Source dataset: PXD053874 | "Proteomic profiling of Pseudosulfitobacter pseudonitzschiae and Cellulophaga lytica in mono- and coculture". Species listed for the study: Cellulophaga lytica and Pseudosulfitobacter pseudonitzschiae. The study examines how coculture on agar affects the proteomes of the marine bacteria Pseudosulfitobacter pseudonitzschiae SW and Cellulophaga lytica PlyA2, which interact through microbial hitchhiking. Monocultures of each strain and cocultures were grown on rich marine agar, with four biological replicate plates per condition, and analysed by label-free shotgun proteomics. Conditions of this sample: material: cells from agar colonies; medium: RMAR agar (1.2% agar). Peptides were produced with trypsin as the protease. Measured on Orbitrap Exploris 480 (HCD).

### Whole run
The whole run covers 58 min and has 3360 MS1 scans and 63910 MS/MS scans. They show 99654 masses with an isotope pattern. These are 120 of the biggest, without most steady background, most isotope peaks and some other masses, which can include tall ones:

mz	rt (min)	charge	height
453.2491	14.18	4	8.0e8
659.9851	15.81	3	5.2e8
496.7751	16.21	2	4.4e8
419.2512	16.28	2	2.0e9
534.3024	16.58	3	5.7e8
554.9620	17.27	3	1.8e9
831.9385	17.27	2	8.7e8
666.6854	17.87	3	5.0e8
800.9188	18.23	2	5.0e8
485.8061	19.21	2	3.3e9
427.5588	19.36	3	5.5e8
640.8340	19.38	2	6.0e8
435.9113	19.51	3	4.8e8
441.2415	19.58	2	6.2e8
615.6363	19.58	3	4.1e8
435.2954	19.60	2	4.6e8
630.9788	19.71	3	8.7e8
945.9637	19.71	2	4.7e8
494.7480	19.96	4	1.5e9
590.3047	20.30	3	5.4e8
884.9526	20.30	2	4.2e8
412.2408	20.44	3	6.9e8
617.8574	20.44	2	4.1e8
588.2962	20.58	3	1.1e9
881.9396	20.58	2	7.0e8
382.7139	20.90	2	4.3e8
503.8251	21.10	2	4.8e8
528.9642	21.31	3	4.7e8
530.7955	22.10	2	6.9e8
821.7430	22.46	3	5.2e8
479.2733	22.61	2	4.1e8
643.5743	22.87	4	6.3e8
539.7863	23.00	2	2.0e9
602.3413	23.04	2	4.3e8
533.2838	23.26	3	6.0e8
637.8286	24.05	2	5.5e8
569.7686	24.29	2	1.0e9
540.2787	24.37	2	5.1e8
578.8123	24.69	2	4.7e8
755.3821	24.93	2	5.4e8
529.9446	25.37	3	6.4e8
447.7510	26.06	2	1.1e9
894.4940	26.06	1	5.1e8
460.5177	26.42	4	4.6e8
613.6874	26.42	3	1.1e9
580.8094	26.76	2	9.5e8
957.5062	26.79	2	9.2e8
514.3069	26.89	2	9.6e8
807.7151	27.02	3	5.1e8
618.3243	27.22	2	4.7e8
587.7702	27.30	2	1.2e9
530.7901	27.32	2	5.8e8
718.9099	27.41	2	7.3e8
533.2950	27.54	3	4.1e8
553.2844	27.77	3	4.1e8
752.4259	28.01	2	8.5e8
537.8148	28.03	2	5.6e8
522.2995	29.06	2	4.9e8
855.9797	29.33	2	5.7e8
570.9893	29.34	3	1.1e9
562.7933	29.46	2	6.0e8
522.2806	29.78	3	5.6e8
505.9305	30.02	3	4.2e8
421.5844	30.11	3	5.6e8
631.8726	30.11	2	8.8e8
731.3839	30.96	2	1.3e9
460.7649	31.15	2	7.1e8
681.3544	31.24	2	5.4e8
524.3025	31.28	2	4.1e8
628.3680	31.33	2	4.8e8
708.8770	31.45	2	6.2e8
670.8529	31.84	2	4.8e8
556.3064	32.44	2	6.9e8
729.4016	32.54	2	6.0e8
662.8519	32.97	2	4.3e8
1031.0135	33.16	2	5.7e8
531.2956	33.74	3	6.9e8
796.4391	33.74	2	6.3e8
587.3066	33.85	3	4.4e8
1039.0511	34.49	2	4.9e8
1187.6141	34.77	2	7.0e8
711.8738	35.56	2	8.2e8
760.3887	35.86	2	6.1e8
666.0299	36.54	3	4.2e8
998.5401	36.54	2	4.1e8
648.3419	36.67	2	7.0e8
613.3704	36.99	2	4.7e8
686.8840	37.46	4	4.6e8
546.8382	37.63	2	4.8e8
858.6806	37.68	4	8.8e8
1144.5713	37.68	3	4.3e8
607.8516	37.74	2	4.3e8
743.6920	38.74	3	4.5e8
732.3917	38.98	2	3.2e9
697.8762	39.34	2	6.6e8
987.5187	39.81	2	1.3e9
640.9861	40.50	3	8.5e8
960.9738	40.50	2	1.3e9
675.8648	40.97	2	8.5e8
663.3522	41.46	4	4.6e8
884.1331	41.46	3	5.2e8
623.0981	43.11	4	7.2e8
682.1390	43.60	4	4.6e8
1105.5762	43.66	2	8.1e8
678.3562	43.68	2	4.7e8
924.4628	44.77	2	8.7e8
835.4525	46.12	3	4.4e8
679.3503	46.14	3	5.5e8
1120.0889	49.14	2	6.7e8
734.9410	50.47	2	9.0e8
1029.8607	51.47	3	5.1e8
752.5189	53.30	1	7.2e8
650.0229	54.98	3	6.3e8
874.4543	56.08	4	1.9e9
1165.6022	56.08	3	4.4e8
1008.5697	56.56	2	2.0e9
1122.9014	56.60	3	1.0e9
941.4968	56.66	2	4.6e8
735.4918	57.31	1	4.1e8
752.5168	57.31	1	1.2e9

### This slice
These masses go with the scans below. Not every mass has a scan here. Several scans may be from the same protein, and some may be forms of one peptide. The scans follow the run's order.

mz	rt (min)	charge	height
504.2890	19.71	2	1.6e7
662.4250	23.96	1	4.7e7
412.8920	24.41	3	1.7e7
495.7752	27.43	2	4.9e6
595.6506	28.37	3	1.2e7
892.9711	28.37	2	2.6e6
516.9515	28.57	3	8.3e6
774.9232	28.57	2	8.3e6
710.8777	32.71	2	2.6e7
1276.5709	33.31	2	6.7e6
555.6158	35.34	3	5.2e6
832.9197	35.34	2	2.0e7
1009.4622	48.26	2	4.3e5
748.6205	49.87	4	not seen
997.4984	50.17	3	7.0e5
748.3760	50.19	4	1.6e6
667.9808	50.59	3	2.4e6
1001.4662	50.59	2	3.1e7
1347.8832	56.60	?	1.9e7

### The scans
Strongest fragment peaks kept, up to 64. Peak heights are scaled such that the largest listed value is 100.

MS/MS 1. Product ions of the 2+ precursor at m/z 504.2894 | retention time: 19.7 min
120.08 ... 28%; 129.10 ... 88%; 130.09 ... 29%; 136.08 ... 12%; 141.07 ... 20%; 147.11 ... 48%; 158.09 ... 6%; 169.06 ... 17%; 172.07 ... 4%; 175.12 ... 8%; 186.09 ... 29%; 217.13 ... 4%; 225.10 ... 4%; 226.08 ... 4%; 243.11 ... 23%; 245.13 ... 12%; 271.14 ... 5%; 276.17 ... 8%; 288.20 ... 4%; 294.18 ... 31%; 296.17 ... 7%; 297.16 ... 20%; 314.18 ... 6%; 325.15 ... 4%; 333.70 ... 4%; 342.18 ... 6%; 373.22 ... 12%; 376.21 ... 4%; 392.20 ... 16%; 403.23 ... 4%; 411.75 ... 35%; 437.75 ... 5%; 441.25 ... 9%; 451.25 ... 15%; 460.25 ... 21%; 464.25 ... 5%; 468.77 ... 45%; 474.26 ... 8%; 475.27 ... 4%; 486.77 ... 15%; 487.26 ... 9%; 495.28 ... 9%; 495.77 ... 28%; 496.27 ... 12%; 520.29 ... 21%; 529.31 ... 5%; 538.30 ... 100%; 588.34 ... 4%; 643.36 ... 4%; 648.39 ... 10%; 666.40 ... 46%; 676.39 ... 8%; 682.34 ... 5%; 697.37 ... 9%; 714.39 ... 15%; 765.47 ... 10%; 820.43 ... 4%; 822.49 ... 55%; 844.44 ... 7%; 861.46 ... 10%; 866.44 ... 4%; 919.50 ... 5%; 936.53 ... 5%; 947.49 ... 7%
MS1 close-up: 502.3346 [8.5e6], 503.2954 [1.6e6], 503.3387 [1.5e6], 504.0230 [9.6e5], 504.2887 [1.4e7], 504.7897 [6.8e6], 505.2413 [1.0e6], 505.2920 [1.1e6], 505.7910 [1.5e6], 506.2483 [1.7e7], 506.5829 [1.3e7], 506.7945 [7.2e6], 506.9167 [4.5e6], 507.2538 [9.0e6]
Ranking:
1. ANGVKPFFK | 0.99
Peak assignments: [(120.08, "Imm-F"), (129.10, "y1-H2O"), (130.09, "y1-NH3"), (147.11, "y1"), (158.09, "a2"), (169.06, "b2-NH3"), (172.07, "int(NG)"), (186.09, "b2"), (217.13, "int(PF-CO)"), (225.10, "b3-H2O"), (226.08, "b3-NH3"), (243.11, "b3"), (245.13, "int(PF)"), (271.14, "int(NGV)"), (294.18, "y2"), (314.18, "a4"), (325.15, "b4-NH3"), (333.70, "y5++"), (342.18, "b4"), (373.22, "int(KPF)"), (392.20, "int(PFF)"), (411.75, "y7++"), (441.25, "y3"), (460.25, "y8-NH3++"), (468.77, "y8++"), (495.28, "precursor-H2O++"), (495.77, "precursor-NH3++"), (520.29, "y4-H2O"), (538.30, "y4"), (666.40, "y5"), (697.37, "b7-NH3"), (714.39, "b7"), (765.47, "y6"), (822.49, "y7"), (861.46, "b8"), (919.50, "y8-NH3"), (936.53, "y8")]

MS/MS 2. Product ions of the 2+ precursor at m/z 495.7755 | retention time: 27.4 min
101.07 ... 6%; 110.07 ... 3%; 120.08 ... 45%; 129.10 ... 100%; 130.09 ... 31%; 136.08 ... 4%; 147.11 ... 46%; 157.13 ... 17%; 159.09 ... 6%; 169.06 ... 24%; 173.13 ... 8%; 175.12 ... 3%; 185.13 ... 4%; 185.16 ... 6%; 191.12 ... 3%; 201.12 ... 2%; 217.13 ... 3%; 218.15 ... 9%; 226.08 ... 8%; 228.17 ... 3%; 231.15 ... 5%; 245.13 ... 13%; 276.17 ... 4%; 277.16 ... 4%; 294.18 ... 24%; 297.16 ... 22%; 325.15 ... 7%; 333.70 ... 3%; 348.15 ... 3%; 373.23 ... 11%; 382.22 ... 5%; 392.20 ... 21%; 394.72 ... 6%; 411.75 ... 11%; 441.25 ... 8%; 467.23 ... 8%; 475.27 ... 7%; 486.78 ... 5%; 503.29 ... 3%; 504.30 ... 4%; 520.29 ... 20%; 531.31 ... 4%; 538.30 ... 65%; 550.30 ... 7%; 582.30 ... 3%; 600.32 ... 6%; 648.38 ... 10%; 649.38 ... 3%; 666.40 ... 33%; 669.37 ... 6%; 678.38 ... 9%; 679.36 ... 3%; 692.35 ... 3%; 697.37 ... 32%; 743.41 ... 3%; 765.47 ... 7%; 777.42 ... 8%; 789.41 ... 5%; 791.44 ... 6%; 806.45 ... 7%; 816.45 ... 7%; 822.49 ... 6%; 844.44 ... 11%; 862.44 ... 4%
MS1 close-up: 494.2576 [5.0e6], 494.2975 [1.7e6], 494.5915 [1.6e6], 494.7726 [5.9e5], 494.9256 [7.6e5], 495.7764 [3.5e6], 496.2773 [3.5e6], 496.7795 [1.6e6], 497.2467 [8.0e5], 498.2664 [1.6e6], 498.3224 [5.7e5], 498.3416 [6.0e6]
Relative to scan 1, the neutral mass is about 17.03 Da lighter. The peaks in common include that scan's y2, y3, y4, y5, y5++, y6, y7 and y7++. Moved by the same mass: scan 1's b2 to 169.06, b3 to 226.08, b4 to 325.15, b7 to 697.37, b8 to 844.44.
Ranking:
1. AN(-nh3)GVKPFFK | 0.75
Peak assignments: [(120.08, "Imm-F"), (129.10, "y1-H2O"), (130.09, "y1-NH3"), (147.11, "y1"), (169.06, "b2"), (217.13, "int(PF-CO)"), (226.08, "b3"), (228.17, "int(VK)"), (245.13, "int(PF)"), (276.17, "y2-H2O"), (277.16, "y2-NH3"), (294.18, "y2"), (297.16, "a4"), (325.15, "b4"), (333.70, "y5++"), (373.23, "int(KPF)"), (392.20, "int(PFF)"), (411.75, "y7++"), (441.25, "y3"), (520.29, "y4-H2O"), (538.30, "y4"), (550.30, "b6"), (666.40, "y5"), (669.37, "a7"), (679.36, "b7-H2O"), (697.37, "b7"), (765.47, "y6"), (822.49, "y7"), (844.44, "b8")]

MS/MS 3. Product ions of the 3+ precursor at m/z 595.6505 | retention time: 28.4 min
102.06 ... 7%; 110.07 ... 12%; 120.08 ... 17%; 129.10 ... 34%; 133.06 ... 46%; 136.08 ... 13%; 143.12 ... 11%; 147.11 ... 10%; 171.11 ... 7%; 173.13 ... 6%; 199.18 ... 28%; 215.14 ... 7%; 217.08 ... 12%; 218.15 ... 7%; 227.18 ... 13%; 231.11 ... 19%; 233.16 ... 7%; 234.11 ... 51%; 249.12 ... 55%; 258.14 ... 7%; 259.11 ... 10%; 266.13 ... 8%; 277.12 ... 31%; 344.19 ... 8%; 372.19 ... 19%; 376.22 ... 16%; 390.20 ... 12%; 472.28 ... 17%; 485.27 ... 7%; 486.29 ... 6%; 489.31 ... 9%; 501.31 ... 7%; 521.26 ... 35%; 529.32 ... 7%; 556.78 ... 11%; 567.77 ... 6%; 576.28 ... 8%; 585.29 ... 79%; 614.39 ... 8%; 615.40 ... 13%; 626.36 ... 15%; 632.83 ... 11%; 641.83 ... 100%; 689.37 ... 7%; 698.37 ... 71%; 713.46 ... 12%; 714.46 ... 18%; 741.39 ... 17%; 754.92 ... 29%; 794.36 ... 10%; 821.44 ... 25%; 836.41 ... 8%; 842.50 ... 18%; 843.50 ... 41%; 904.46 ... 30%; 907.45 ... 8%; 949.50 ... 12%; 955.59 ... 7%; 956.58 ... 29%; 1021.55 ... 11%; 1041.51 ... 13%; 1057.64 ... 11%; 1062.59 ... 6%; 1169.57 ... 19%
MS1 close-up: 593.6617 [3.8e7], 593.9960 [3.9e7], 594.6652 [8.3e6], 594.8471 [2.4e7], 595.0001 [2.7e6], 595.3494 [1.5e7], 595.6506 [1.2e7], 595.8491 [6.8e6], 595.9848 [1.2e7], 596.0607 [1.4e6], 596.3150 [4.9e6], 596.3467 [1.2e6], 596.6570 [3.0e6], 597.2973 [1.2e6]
Ranking:
1. EFIIIGAHYDHIGTAK | 0.99
Peak assignments: [(102.06, "a1"), (110.07, "Imm-H"), (120.08, "Imm-F"), (129.10, "y1-H2O"), (136.08, "Imm-Y"), (143.12, "int(IG-CO)"), (147.11, "y1"), (171.11, "int(IG)"), (199.18, "int(II-CO)"), (218.15, "y2"), (227.18, "int(II)"), (249.12, "a2"), (259.11, "b2-H2O"), (266.13, "int(GAH)"), (277.12, "b2"), (372.19, "b3-H2O"), (376.22, "y4"), (390.20, "b3"), (472.28, "y5-NH3"), (485.27, "b4-H2O"), (489.31, "y5"), (521.26, "y9++"), (556.78, "y10++"), (576.28, "y11-H2O++"), (585.29, "y11++"), (626.36, "y6"), (632.83, "y12-H2O++"), (641.83, "y12++"), (689.37, "y13-H2O++"), (698.37, "y13++"), (741.39, "y7"), (754.92, "y14++"), (904.46, "y8"), (1041.51, "y9"), (1169.57, "y11")]
Likely interfering peptide: KVSSVLVEITN (2+), giving y1 133.06, y2 234.11, b5 501.31, b6 614.39, b7 713.46, b8 842.50

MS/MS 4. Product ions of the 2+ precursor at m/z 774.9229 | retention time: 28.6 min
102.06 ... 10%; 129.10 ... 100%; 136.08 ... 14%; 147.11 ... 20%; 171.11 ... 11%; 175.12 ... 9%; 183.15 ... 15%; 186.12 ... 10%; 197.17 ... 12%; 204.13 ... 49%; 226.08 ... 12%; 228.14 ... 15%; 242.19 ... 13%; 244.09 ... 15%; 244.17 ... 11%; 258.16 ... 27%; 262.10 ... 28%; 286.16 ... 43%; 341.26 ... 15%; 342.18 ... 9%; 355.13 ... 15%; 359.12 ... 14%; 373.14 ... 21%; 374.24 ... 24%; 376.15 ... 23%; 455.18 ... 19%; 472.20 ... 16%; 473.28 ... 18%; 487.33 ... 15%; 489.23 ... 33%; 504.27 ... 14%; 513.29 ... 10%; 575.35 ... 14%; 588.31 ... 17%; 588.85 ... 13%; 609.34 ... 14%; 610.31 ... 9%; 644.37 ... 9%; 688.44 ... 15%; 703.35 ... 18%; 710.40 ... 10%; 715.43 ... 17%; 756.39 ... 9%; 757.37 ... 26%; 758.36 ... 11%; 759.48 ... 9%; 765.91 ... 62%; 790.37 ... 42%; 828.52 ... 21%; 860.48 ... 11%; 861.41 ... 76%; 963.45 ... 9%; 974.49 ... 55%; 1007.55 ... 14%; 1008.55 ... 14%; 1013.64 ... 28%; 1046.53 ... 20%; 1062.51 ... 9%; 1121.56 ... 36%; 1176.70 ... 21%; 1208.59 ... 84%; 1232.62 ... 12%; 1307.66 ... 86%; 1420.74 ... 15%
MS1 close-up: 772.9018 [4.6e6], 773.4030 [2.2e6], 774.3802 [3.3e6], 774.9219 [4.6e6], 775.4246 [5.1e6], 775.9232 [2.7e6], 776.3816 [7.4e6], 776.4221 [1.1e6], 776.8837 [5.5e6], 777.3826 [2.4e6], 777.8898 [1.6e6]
Ranking:
1. KIVSFLASDDLQGR | 0.99
Peak assignments: [(175.12, "y1"), (242.19, "b2"), (341.26, "b3"), (472.20, "int(DDLQ)"), (473.28, "y4"), (575.35, "b5"), (588.31, "y5"), (688.44, "b6"), (759.48, "b7"), (765.91, "precursor-H2O++"), (790.37, "y7"), (861.41, "y8"), (974.49, "y9"), (1121.56, "y10"), (1208.59, "y11"), (1307.66, "y12"), (1420.74, "y13")]

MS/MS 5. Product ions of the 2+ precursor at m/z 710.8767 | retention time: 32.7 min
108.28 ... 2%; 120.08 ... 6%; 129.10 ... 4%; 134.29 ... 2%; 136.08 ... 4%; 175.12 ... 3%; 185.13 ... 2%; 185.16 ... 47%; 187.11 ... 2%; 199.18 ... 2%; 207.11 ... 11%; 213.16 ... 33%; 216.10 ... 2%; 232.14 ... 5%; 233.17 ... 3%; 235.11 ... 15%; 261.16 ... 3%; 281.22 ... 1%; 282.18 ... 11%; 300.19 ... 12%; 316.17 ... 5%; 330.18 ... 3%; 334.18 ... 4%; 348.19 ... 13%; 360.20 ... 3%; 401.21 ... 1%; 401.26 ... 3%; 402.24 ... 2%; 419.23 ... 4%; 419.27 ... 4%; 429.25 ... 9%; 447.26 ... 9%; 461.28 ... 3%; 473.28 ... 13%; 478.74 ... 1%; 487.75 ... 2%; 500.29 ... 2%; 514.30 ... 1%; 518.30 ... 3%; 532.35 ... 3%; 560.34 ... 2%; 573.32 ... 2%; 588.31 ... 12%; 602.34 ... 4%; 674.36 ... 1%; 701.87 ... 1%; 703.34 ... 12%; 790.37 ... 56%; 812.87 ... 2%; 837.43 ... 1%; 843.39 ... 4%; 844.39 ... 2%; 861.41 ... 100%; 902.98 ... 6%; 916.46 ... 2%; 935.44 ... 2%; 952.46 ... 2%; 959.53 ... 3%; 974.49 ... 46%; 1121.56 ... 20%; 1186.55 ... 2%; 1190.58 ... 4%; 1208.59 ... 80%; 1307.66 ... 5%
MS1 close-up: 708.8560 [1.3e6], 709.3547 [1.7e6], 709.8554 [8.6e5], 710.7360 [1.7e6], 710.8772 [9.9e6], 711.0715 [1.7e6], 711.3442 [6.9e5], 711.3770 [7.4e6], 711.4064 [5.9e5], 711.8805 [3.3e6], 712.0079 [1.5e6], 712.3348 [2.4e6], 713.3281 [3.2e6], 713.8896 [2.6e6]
Compared with scan 4, the neutral mass is about 128.09 Da lighter. Recurring here: scan 4's y4, y5, y7, y8, y9, y10, y11 and y12. Shifted by that mass: that scan's b3 to 213.16 (b2 here), b5 to 447.26 (b4 here), b6 to 560.34 (b5 here).
Ranking:
1. IVSFLASDDLQGR | 0.99
Peak assignments: [(120.08, "Imm-F"), (175.12, "y1"), (185.13, "int(LA)"), (185.16, "a2"), (187.11, "int(VS)"), (207.11, "int(SF-CO)"), (213.16, "b2"), (232.14, "y2"), (233.17, "int(FL-CO)"), (235.11, "int(SF)"), (261.16, "int(FL)"), (282.18, "b3-H2O"), (300.19, "b3"), (316.17, "int(VSF-H2O)"), (330.18, "int(SFL-H2O)"), (334.18, "int(VSF)"), (348.19, "int(SFL)"), (360.20, "y3"), (419.23, "int(SFLA)"), (419.27, "a4"), (429.25, "b4-H2O"), (447.26, "b4"), (473.28, "y4"), (478.74, "y9-H2O++"), (487.75, "y9++"), (532.35, "a5"), (560.34, "b5"), (588.31, "y5"), (701.87, "precursor-H2O++"), (703.34, "y6"), (790.37, "y7"), (843.39, "y8-H2O"), (844.39, "y8-NH3"), (861.41, "y8"), (974.49, "y9"), (1121.56, "y10"), (1190.58, "y11-H2O"), (1208.59, "y11"), (1307.66, "y12")]

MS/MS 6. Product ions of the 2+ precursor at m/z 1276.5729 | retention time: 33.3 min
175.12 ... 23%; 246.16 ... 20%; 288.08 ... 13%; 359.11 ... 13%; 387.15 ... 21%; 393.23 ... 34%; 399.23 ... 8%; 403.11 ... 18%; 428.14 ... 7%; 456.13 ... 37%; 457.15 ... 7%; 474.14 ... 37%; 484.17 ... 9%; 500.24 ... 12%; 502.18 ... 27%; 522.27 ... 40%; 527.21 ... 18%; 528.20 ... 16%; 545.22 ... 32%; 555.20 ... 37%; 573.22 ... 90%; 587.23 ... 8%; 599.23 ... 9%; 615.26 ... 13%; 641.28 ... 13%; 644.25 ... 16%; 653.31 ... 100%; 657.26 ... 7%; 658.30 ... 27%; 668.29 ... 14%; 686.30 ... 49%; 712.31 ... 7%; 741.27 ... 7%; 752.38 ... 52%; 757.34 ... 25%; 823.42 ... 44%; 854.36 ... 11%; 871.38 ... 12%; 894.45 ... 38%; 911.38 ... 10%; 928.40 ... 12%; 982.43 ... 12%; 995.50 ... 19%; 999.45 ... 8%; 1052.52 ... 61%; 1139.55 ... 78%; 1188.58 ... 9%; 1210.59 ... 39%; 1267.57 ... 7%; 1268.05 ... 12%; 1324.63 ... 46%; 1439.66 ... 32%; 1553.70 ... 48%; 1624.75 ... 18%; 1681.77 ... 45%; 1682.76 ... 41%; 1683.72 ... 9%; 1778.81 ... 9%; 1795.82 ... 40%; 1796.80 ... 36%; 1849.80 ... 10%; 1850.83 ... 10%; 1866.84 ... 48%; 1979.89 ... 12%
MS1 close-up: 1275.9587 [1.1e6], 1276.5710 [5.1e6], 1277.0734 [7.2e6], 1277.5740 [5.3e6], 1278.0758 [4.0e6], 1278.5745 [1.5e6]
Ranking:
1. ADGDDVIANGANDNASGTAAVMEFAR | 0.99
Peak assignments: [(175.12, "y1"), (246.16, "y2"), (288.08, "int(DGD)"), (387.15, "int(GDDV)"), (393.23, "y3"), (399.23, "int(DVIA)"), (403.11, "int(DGDD)"), (456.13, "b5-H2O"), (474.14, "b5"), (522.27, "y4"), (545.22, "a6"), (555.20, "b6-H2O"), (573.22, "b6"), (653.31, "y5"), (668.29, "b7-H2O"), (686.30, "b7"), (752.38, "y6"), (757.34, "b8"), (823.42, "y7"), (854.36, "b9-NH3"), (871.38, "b9"), (894.45, "y8"), (911.38, "b10-NH3"), (928.40, "b10"), (995.50, "y9"), (999.45, "b11"), (1052.52, "y10"), (1139.55, "y11"), (1210.59, "y12"), (1267.57, "precursor-H2O++"), (1268.05, "precursor-NH3++"), (1324.63, "y13"), (1439.66, "y14"), (1553.70, "y15"), (1624.75, "y16"), (1681.77, "y17"), (1795.82, "y18"), (1866.84, "y19")]

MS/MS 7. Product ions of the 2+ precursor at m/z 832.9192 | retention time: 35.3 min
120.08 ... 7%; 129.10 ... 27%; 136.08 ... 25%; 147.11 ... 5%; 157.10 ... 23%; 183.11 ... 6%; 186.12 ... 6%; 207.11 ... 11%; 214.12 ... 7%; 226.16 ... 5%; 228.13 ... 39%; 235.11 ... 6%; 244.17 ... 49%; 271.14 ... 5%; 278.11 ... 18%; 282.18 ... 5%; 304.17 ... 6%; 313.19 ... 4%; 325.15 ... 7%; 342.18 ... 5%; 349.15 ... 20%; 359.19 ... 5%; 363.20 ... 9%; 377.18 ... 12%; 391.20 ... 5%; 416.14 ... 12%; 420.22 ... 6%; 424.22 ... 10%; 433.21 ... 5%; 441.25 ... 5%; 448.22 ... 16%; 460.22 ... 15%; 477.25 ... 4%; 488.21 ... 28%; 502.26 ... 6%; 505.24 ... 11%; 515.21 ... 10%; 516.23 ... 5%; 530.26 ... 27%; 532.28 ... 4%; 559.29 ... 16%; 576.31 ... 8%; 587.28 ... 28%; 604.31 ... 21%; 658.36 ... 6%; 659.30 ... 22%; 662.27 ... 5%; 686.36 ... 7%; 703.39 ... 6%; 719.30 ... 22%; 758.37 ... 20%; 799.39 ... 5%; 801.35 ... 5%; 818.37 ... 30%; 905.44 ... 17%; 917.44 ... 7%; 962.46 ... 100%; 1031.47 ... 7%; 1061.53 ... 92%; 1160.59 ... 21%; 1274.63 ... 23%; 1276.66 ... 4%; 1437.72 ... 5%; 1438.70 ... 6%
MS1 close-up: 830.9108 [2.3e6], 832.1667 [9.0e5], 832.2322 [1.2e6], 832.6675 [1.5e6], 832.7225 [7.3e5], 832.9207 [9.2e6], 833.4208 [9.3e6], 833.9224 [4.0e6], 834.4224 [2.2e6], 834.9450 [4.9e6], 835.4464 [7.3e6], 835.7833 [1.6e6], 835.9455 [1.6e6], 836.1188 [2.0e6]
Ranking:
1. GVAYNVVGFVEGNDPK | 0.99
Peak assignments: [(120.08, "Imm-F"), (129.10, "a2"), (136.08, "Imm-Y"), (147.11, "y1"), (157.10, "b2"), (186.12, "int(NV-CO)"), (207.11, "int(AY-CO)"), (214.12, "int(NV)"), (226.16, "y2-H2O"), (228.13, "b3"), (235.11, "int(AY)"), (244.17, "y2"), (278.11, "int(YN)"), (304.17, "int(VGF)"), (313.19, "int(NVV)"), (349.15, "int(AYN)"), (359.19, "y3"), (363.20, "a4"), (377.18, "int(YNV)"), (391.20, "b4"), (416.14, "int(EGND)"), (433.21, "int(GFVE)"), (448.22, "int(VAYN)"), (477.25, "a5"), (488.21, "b5-NH3"), (505.24, "b5"), (530.26, "y5"), (576.31, "a6"), (587.28, "b6-NH3"), (604.31, "b6"), (659.30, "y6"), (686.36, "b7-NH3"), (758.37, "y7"), (905.44, "y8"), (962.46, "y9"), (1061.53, "y10"), (1160.59, "y11"), (1274.63, "y12")]

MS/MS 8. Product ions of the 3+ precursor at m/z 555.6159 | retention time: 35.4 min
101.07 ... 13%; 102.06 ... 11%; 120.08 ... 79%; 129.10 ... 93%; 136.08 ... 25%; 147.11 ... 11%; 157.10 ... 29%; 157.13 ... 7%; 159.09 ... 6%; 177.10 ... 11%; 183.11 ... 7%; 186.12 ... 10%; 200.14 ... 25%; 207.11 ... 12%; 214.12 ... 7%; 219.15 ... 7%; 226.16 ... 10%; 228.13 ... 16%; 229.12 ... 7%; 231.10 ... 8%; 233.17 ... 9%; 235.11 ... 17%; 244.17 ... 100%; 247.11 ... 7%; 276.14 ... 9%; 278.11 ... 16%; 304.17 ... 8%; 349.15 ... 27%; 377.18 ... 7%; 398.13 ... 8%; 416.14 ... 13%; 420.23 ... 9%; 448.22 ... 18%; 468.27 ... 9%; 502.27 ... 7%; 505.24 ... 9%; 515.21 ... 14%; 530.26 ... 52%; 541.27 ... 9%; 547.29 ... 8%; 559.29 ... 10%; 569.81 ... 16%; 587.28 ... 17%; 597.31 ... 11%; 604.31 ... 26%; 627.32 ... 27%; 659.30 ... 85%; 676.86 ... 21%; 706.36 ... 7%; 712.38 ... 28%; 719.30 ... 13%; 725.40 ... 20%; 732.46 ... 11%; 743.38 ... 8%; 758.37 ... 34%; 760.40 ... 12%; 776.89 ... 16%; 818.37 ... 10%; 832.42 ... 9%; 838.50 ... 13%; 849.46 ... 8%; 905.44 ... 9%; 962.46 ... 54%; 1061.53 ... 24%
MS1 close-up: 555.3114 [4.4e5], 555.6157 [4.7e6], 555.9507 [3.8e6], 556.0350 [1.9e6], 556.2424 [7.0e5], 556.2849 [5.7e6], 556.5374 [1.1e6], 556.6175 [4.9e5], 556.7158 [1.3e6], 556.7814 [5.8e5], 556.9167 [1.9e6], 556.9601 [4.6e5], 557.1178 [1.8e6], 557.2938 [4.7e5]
The same neutral mass as scan 7, at another charge and at about the same time. Shared peaks include that scan's y1, y2, y5, y6, y7, y8, y9 and y10.
Ranking:
1. GVAYNVVGFVEGNDPK | 0.99
Peak assignments: [(102.06, "Imm-E"), (120.08, "Imm-F"), (129.10, "a2"), (136.08, "Imm-Y"), (147.11, "y1"), (157.10, "b2"), (186.12, "int(NV-CO)"), (200.14, "a3"), (207.11, "int(AY-CO)"), (214.12, "int(NV)"), (226.16, "y2-H2O"), (228.13, "b3"), (229.12, "int(VE)"), (235.11, "int(AY)"), (244.17, "y2"), (278.11, "int(YN)"), (304.17, "int(VGF)"), (349.15, "int(AYN)"), (377.18, "int(YNV)"), (416.14, "int(EGND)"), (448.22, "int(VAYN)"), (505.24, "b5"), (530.26, "y5"), (587.28, "b6-NH3"), (604.31, "b6"), (659.30, "y6"), (743.38, "b8-NH3"), (758.37, "y7"), (760.40, "b8"), (905.44, "y8"), (962.46, "y9"), (1061.53, "y10")]
Likely interfering peptide: NIQNAQEAVDNWIKEHGVR (4+), giving y4 468.27, b5 541.27, y5 597.31, y6 725.40

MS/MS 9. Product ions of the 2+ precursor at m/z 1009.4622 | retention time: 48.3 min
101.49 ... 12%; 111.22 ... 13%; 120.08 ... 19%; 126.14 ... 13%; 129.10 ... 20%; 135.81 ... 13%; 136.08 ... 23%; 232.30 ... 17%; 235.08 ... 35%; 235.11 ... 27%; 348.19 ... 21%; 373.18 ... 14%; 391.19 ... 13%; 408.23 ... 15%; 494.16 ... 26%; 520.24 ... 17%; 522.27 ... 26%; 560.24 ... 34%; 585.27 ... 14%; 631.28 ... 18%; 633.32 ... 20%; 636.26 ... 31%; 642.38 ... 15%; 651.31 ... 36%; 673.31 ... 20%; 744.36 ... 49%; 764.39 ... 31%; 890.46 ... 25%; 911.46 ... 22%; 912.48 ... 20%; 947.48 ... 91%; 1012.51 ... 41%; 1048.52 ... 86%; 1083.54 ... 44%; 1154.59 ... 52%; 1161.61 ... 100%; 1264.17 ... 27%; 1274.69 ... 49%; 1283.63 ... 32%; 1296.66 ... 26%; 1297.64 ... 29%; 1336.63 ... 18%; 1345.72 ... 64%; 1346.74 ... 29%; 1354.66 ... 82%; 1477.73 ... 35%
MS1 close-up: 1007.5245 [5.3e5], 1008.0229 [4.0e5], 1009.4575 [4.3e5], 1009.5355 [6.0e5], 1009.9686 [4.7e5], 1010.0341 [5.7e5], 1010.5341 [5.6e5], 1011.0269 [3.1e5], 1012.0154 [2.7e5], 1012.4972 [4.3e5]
Ranking:
1. M(ox)SGSDGIAEAATFIENNFK | 0.99
Peak assignments: [(120.08, "Imm-F"), (129.10, "y1-H2O"), (235.08, "b2"), (391.19, "y3-NH3"), (408.23, "y3"), (494.16, "b5"), (522.27, "y4"), (633.32, "y11-H2O++"), (651.31, "y5"), (764.39, "y6"), (911.46, "y7"), (1012.51, "y8"), (1083.54, "y9"), (1154.59, "y10"), (1283.63, "y11"), (1354.66, "y12")]
Likely interfering peptide: AMLEDIAILTGGTVISEER (2+), giving b5 560.24, b7 744.36, y8 890.46, y9 947.48, y11 1161.61, y12 1274.69

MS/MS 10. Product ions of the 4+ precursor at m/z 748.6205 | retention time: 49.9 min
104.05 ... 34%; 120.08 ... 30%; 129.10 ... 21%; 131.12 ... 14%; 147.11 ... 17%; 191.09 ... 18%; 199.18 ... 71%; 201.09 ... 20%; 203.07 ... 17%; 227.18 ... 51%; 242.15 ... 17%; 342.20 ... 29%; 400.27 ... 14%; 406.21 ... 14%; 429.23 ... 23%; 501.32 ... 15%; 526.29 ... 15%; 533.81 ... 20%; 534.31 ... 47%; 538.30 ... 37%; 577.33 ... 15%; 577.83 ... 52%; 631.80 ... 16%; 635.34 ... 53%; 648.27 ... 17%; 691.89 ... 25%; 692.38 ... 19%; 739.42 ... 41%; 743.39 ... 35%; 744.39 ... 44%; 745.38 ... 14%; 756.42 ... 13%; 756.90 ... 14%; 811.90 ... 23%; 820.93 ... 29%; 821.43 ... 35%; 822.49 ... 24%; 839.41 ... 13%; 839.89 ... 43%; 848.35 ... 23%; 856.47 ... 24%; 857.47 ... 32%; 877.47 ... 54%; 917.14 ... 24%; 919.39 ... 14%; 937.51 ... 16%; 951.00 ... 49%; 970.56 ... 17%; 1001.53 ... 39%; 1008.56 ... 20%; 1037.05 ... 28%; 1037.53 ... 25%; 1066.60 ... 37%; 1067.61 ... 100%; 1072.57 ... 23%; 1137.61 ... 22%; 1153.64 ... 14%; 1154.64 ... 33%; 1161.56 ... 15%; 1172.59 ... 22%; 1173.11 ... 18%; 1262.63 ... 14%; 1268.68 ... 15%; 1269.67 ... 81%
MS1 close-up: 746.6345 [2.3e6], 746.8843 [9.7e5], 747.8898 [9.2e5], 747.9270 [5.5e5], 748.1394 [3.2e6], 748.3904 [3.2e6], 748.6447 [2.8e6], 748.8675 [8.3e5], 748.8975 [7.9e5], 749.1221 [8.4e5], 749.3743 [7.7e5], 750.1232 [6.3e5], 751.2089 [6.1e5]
Relative to scan 1, the neutral mass is about 1983.89 Da heavier. Recurring here: scan 1's y1, y4 and y7.
Ranking:
1. MSGSDGIAEAATFIENNFKAN(deam)GVKPFFK | 0.90
Peak assignments: [(104.05, "Imm-M"), (120.08, "Imm-F"), (129.10, "y1-H2O"), (147.11, "y1"), (191.09, "a2"), (242.15, "int(GIA)"), (538.30, "y4"), (648.27, "b7"), (756.42, "y13++"), (811.90, "y14-H2O++"), (820.93, "y14++"), (821.43, "y14++ M+1"), (822.49, "y7"), (848.35, "b9"), (877.47, "y15++"), (919.39, "b10"), (937.51, "y8"), (951.00, "y16++"), (1001.53, "y17++"), (1008.56, "y9"), (1037.05, "y18++"), (1072.57, "y19++"), (1172.59, "y21++")]

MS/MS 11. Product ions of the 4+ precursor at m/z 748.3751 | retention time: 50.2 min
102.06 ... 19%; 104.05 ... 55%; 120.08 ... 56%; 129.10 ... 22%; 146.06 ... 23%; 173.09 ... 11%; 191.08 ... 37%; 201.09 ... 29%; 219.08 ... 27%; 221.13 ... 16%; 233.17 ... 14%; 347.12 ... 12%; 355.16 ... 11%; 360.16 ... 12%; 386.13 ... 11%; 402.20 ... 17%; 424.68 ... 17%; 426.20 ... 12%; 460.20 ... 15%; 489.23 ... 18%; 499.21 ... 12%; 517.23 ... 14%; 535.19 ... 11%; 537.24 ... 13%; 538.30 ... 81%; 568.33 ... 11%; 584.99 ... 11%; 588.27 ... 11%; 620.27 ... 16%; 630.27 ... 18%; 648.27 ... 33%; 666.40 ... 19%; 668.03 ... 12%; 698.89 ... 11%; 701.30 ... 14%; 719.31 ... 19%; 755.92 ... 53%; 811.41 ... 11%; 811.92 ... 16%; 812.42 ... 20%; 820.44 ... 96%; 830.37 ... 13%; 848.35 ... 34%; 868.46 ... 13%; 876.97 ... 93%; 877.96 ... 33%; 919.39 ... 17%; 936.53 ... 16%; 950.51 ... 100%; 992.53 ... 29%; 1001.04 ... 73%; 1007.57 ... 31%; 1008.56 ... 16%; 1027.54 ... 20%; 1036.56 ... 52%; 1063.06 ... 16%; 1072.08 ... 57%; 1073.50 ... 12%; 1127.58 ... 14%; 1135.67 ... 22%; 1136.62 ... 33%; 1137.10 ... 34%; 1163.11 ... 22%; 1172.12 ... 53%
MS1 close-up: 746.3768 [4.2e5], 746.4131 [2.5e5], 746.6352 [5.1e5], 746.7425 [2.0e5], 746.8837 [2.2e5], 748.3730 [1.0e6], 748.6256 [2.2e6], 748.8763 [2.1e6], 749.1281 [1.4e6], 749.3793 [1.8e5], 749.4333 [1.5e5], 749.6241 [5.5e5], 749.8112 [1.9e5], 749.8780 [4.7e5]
Compared with scan 10, this peptide measures about 0.98 Da lighter. Shared peaks include that scan's b7, b9, b10 and y4. Shifted by that mass, divided by the ion's charge: that scan's y8 to 936.53, y9 to 1007.57, y13++ to 755.92, y14++ to 820.44, y15++ to 876.97.
Ranking:
1. MSGSDGIAEAATFIENNFKANGVKPFFK | 0.99
Peak assignments: [(102.06, "Imm-E"), (104.05, "Imm-M"), (120.08, "Imm-F"), (129.10, "y1-H2O"), (173.09, "int(AT)"), (191.08, "a2"), (201.09, "int(AE)"), (219.08, "b2"), (221.13, "y3++"), (347.12, "int(SGSD)"), (535.19, "b6"), (538.30, "y4"), (568.33, "y10++"), (584.99, "y15+++"), (620.27, "a7"), (648.27, "b7"), (666.40, "y5"), (698.89, "y12++"), (701.30, "b8-H2O"), (719.31, "b8"), (755.92, "y13++"), (811.92, "y14-NH3++"), (812.42, "y14-NH3++ M+1"), (820.44, "y14++"), (848.35, "b9"), (876.97, "y15++"), (919.39, "b10"), (936.53, "y8"), (950.51, "y16++"), (992.53, "y17-NH3++"), (1001.04, "y17++"), (1007.57, "y9"), (1036.56, "y18++"), (1072.08, "y19++"), (1127.58, "y20-H2O++"), (1135.67, "y10"), (1163.11, "y21-H2O++"), (1172.12, "y21++")]

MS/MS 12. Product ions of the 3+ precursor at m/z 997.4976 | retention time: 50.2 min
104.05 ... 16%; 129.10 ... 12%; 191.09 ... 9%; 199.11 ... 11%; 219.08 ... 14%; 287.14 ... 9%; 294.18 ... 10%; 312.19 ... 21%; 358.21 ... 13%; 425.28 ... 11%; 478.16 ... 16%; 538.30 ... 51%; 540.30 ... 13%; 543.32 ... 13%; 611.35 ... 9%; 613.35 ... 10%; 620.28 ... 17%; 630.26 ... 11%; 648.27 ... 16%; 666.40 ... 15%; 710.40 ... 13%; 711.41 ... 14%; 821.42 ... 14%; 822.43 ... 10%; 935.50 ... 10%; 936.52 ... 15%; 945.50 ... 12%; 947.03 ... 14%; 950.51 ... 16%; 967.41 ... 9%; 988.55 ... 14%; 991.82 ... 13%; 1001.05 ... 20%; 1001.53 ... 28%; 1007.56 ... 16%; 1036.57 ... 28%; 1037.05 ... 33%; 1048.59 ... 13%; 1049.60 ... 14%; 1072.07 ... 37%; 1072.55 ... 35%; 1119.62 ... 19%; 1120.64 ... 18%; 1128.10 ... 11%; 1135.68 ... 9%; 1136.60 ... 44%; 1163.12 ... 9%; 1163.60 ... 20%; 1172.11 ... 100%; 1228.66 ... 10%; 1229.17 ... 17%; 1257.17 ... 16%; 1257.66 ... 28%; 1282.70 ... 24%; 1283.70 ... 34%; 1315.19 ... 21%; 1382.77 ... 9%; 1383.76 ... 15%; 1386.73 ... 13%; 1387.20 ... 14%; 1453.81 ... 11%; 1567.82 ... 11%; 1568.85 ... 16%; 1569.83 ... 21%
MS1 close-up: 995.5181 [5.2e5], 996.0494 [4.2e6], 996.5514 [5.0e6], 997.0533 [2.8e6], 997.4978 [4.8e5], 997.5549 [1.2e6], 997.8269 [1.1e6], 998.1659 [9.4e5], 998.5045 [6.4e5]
The same neutral mass as scan 11, at another charge and at about the same time. Recurring here: that scan's y5, y8, y9, y10, y16++, y17++, y19++ and y21++.
Ranking:
1. MSGSDGIAEAATFIENNFKANGVKPFFK | 0.99
Peak assignments: [(104.05, "Imm-M"), (129.10, "y1-H2O"), (191.09, "a2"), (219.08, "b2"), (294.18, "y2"), (478.16, "b5"), (538.30, "y4"), (620.28, "a7"), (630.26, "b7-H2O"), (648.27, "b7"), (666.40, "y5"), (936.52, "y8"), (950.51, "y16++"), (991.82, "precursor-NH3+++"), (1001.05, "y17++"), (1007.56, "y9"), (1072.07, "y19++"), (1128.10, "y20-NH3++"), (1135.68, "y10"), (1136.60, "y20++"), (1163.12, "y21-H2O++"), (1163.60, "y21-NH3++"), (1172.11, "y21++"), (1228.66, "y22++"), (1257.17, "y23++"), (1386.73, "y26++")]
Likely interfering peptide: TPIIDAVYAILYDGKNPK (2+), giving b2 199.11, b3 312.19, y3 358.21, b4 425.28, b5 540.30, b6 611.35, y7 821.42

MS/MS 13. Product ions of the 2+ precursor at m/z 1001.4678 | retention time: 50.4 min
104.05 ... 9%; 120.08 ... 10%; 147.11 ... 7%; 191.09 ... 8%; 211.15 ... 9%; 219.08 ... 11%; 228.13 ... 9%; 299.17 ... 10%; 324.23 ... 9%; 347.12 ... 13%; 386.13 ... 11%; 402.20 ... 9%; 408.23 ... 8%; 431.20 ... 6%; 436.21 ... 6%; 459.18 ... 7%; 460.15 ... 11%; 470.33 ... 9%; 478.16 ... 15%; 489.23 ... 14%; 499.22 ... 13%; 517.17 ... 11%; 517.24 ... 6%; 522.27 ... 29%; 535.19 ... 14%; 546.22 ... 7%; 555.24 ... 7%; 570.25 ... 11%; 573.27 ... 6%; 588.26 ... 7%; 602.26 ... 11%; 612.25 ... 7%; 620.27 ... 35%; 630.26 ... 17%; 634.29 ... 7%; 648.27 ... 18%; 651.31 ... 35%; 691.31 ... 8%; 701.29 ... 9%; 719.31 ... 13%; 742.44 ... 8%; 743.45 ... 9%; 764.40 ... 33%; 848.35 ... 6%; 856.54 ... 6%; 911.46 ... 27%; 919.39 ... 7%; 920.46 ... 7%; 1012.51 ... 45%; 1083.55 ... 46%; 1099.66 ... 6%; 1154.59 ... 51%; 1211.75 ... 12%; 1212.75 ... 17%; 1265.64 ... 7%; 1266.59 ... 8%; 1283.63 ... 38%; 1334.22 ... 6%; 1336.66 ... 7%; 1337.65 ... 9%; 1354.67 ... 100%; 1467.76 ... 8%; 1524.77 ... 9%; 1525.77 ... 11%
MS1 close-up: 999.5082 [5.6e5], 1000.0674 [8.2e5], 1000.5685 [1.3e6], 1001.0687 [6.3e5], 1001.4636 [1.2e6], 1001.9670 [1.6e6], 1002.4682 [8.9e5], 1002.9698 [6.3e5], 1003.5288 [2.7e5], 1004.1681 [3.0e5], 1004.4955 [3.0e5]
Compared with scan 9, this peptide measures about 15.99 Da lighter. Shared peaks include scan 9's y5, y6, y7, y8, y9, y10, y11 and y12. Moved by the same mass: scan 9's b2 to 219.08, b5 to 478.16.
Ranking:
1. MSGSDGIAEAATFIENNFK | 0.99
Peak assignments: [(104.05, "Imm-M"), (120.08, "Imm-F"), (147.11, "y1"), (191.09, "a2"), (219.08, "b2"), (347.12, "int(SGSD)"), (408.23, "y3"), (460.15, "b5-H2O"), (478.16, "b5"), (517.17, "b6-H2O"), (522.27, "y4"), (535.19, "b6"), (620.27, "a7"), (630.26, "b7-H2O"), (634.29, "y5-NH3"), (648.27, "b7"), (651.31, "y5"), (691.31, "a8"), (701.29, "b8-H2O"), (719.31, "b8"), (764.40, "y6"), (848.35, "b9"), (911.46, "y7"), (919.39, "b10"), (1012.51, "y8"), (1083.55, "y9"), (1154.59, "y10"), (1265.64, "y11-H2O"), (1266.59, "y11-NH3"), (1283.63, "y11"), (1336.66, "y12-H2O"), (1337.65, "y12-NH3"), (1354.67, "y12"), (1467.76, "y13"), (1524.77, "y14"), (1525.77, "y14 M+1")]

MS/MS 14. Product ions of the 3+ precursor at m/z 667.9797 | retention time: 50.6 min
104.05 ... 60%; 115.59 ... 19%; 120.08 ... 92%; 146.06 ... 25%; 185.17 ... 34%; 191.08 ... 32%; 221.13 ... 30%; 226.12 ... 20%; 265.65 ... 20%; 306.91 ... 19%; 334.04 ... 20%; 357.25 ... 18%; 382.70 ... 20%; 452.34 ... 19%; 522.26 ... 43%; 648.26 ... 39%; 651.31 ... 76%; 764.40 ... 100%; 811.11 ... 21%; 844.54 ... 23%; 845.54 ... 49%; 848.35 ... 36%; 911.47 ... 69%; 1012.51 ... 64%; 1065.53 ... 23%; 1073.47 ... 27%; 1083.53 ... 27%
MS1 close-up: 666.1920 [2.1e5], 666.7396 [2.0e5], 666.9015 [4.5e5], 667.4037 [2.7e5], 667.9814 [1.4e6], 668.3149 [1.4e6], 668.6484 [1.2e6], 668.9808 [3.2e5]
The same neutral mass as scan 13, at another charge and at about the same time. The peaks in common include scan 13's b7, b9, y4, y5, y6, y7, y8 and y9.
Ranking:
1. MSGSDGIAEAATFIENNFK | 0.90
Peak assignments: [(104.05, "Imm-M"), (120.08, "Imm-F"), (191.08, "a2"), (382.70, "y6++"), (522.26, "y4"), (648.26, "b7"), (651.31, "y5"), (764.40, "y6"), (848.35, "b9"), (911.47, "y7"), (1012.51, "y8"), (1065.53, "y9-H2O"), (1073.47, "b12-H2O"), (1083.53, "y9")]

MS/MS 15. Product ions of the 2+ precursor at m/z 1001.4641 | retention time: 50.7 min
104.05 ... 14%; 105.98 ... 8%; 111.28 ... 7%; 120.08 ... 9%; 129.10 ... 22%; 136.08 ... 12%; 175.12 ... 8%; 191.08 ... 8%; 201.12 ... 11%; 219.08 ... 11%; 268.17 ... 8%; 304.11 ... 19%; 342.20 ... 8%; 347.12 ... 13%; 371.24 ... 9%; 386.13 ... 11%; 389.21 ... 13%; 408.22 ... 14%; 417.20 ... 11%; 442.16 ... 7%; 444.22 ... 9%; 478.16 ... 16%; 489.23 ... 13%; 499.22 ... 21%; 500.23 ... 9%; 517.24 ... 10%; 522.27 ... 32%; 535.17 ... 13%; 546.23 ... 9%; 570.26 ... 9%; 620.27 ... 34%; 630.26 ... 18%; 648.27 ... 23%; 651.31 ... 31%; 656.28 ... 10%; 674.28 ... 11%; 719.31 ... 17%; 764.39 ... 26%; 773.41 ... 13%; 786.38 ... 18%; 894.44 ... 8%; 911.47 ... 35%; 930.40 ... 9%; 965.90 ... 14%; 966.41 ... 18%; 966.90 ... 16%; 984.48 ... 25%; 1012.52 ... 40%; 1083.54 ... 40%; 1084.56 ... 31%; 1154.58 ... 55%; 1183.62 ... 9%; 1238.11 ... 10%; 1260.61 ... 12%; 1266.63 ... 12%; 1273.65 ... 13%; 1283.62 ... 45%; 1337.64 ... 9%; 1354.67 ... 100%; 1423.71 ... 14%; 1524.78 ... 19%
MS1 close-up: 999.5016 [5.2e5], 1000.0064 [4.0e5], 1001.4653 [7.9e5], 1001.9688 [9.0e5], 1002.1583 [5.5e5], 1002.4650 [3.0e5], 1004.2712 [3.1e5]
Same neutral mass as scan 14, at another charge and at about the same time. The peaks in common include scan 14's b7, y4, y5, y6, y7, y8 and y9.
Ranking:
1. MSGSDGIAEAATFIENNFK | 0.99
Peak assignments: [(104.05, "Imm-M"), (120.08, "Imm-F"), (129.10, "y1-H2O"), (219.08, "b2"), (347.12, "int(SGSD)"), (408.22, "y3"), (478.16, "b5"), (522.27, "y4"), (535.17, "b6"), (620.27, "a7"), (630.26, "b7-H2O"), (648.27, "b7"), (651.31, "y5"), (719.31, "b8"), (764.39, "y6"), (894.44, "y7-NH3"), (911.47, "y7"), (1012.52, "y8"), (1083.54, "y9"), (1154.58, "y10"), (1283.62, "y11"), (1337.64, "y12-NH3"), (1354.67, "y12"), (1524.78, "y14")]

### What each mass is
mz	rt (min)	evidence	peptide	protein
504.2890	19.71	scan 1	ANGVKPFFK	Peptidase M28 (F0REB9)
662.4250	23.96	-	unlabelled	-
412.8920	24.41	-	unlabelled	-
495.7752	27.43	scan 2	AN(-nh3)GVKPFFK (uncertain)	Peptidase M28 (F0REB9), if the peptide is right
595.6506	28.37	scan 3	EFIIIGAHYDHIGTAK	Peptidase M28 (F0REB9)
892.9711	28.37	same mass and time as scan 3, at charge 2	EFIIIGAHYDHIGTAK	Peptidase M28 (F0REB9)
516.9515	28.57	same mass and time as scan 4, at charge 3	KIVSFLASDDLQGR	Peptidase M28 (F0REB9)
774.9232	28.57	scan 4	KIVSFLASDDLQGR	Peptidase M28 (F0REB9)
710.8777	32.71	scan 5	IVSFLASDDLQGR	Peptidase M28 (F0REB9)
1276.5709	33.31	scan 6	ADGDDVIANGANDNASGTAAVMEFAR	Peptidase M28 (F0REB9)
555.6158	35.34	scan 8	GVAYNVVGFVEGNDPK	Peptidase M28 (F0REB9)
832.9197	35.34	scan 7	GVAYNVVGFVEGNDPK	Peptidase M28 (F0REB9)
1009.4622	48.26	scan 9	M(ox)SGSDGIAEAATFIENNFK	Peptidase M28 (F0REB9)
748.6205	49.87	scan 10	MSGSDGIAEAATFIENNFKAN(deam)GVKPFFK	Peptidase M28 (F0REB9)
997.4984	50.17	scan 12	MSGSDGIAEAATFIENNFKANGVKPFFK	Peptidase M28 (F0REB9)
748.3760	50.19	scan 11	MSGSDGIAEAATFIENNFKANGVKPFFK	Peptidase M28 (F0REB9)
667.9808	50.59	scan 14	MSGSDGIAEAATFIENNFK	Peptidase M28 (F0REB9)
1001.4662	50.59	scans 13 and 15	MSGSDGIAEAATFIENNFK	Peptidase M28 (F0REB9)
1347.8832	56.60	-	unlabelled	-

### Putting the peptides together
- Scans 1, 3, 4, 5, 6, 7, 8, 9, 10, 11, 12, 13, 14 and 15: 8 peptides of Peptidase M28 (Celly_2073, F0REB9). These scans cover residues 39-80, 94-109 and 113-154 of its 320 residues. Scan 2 may belong here too.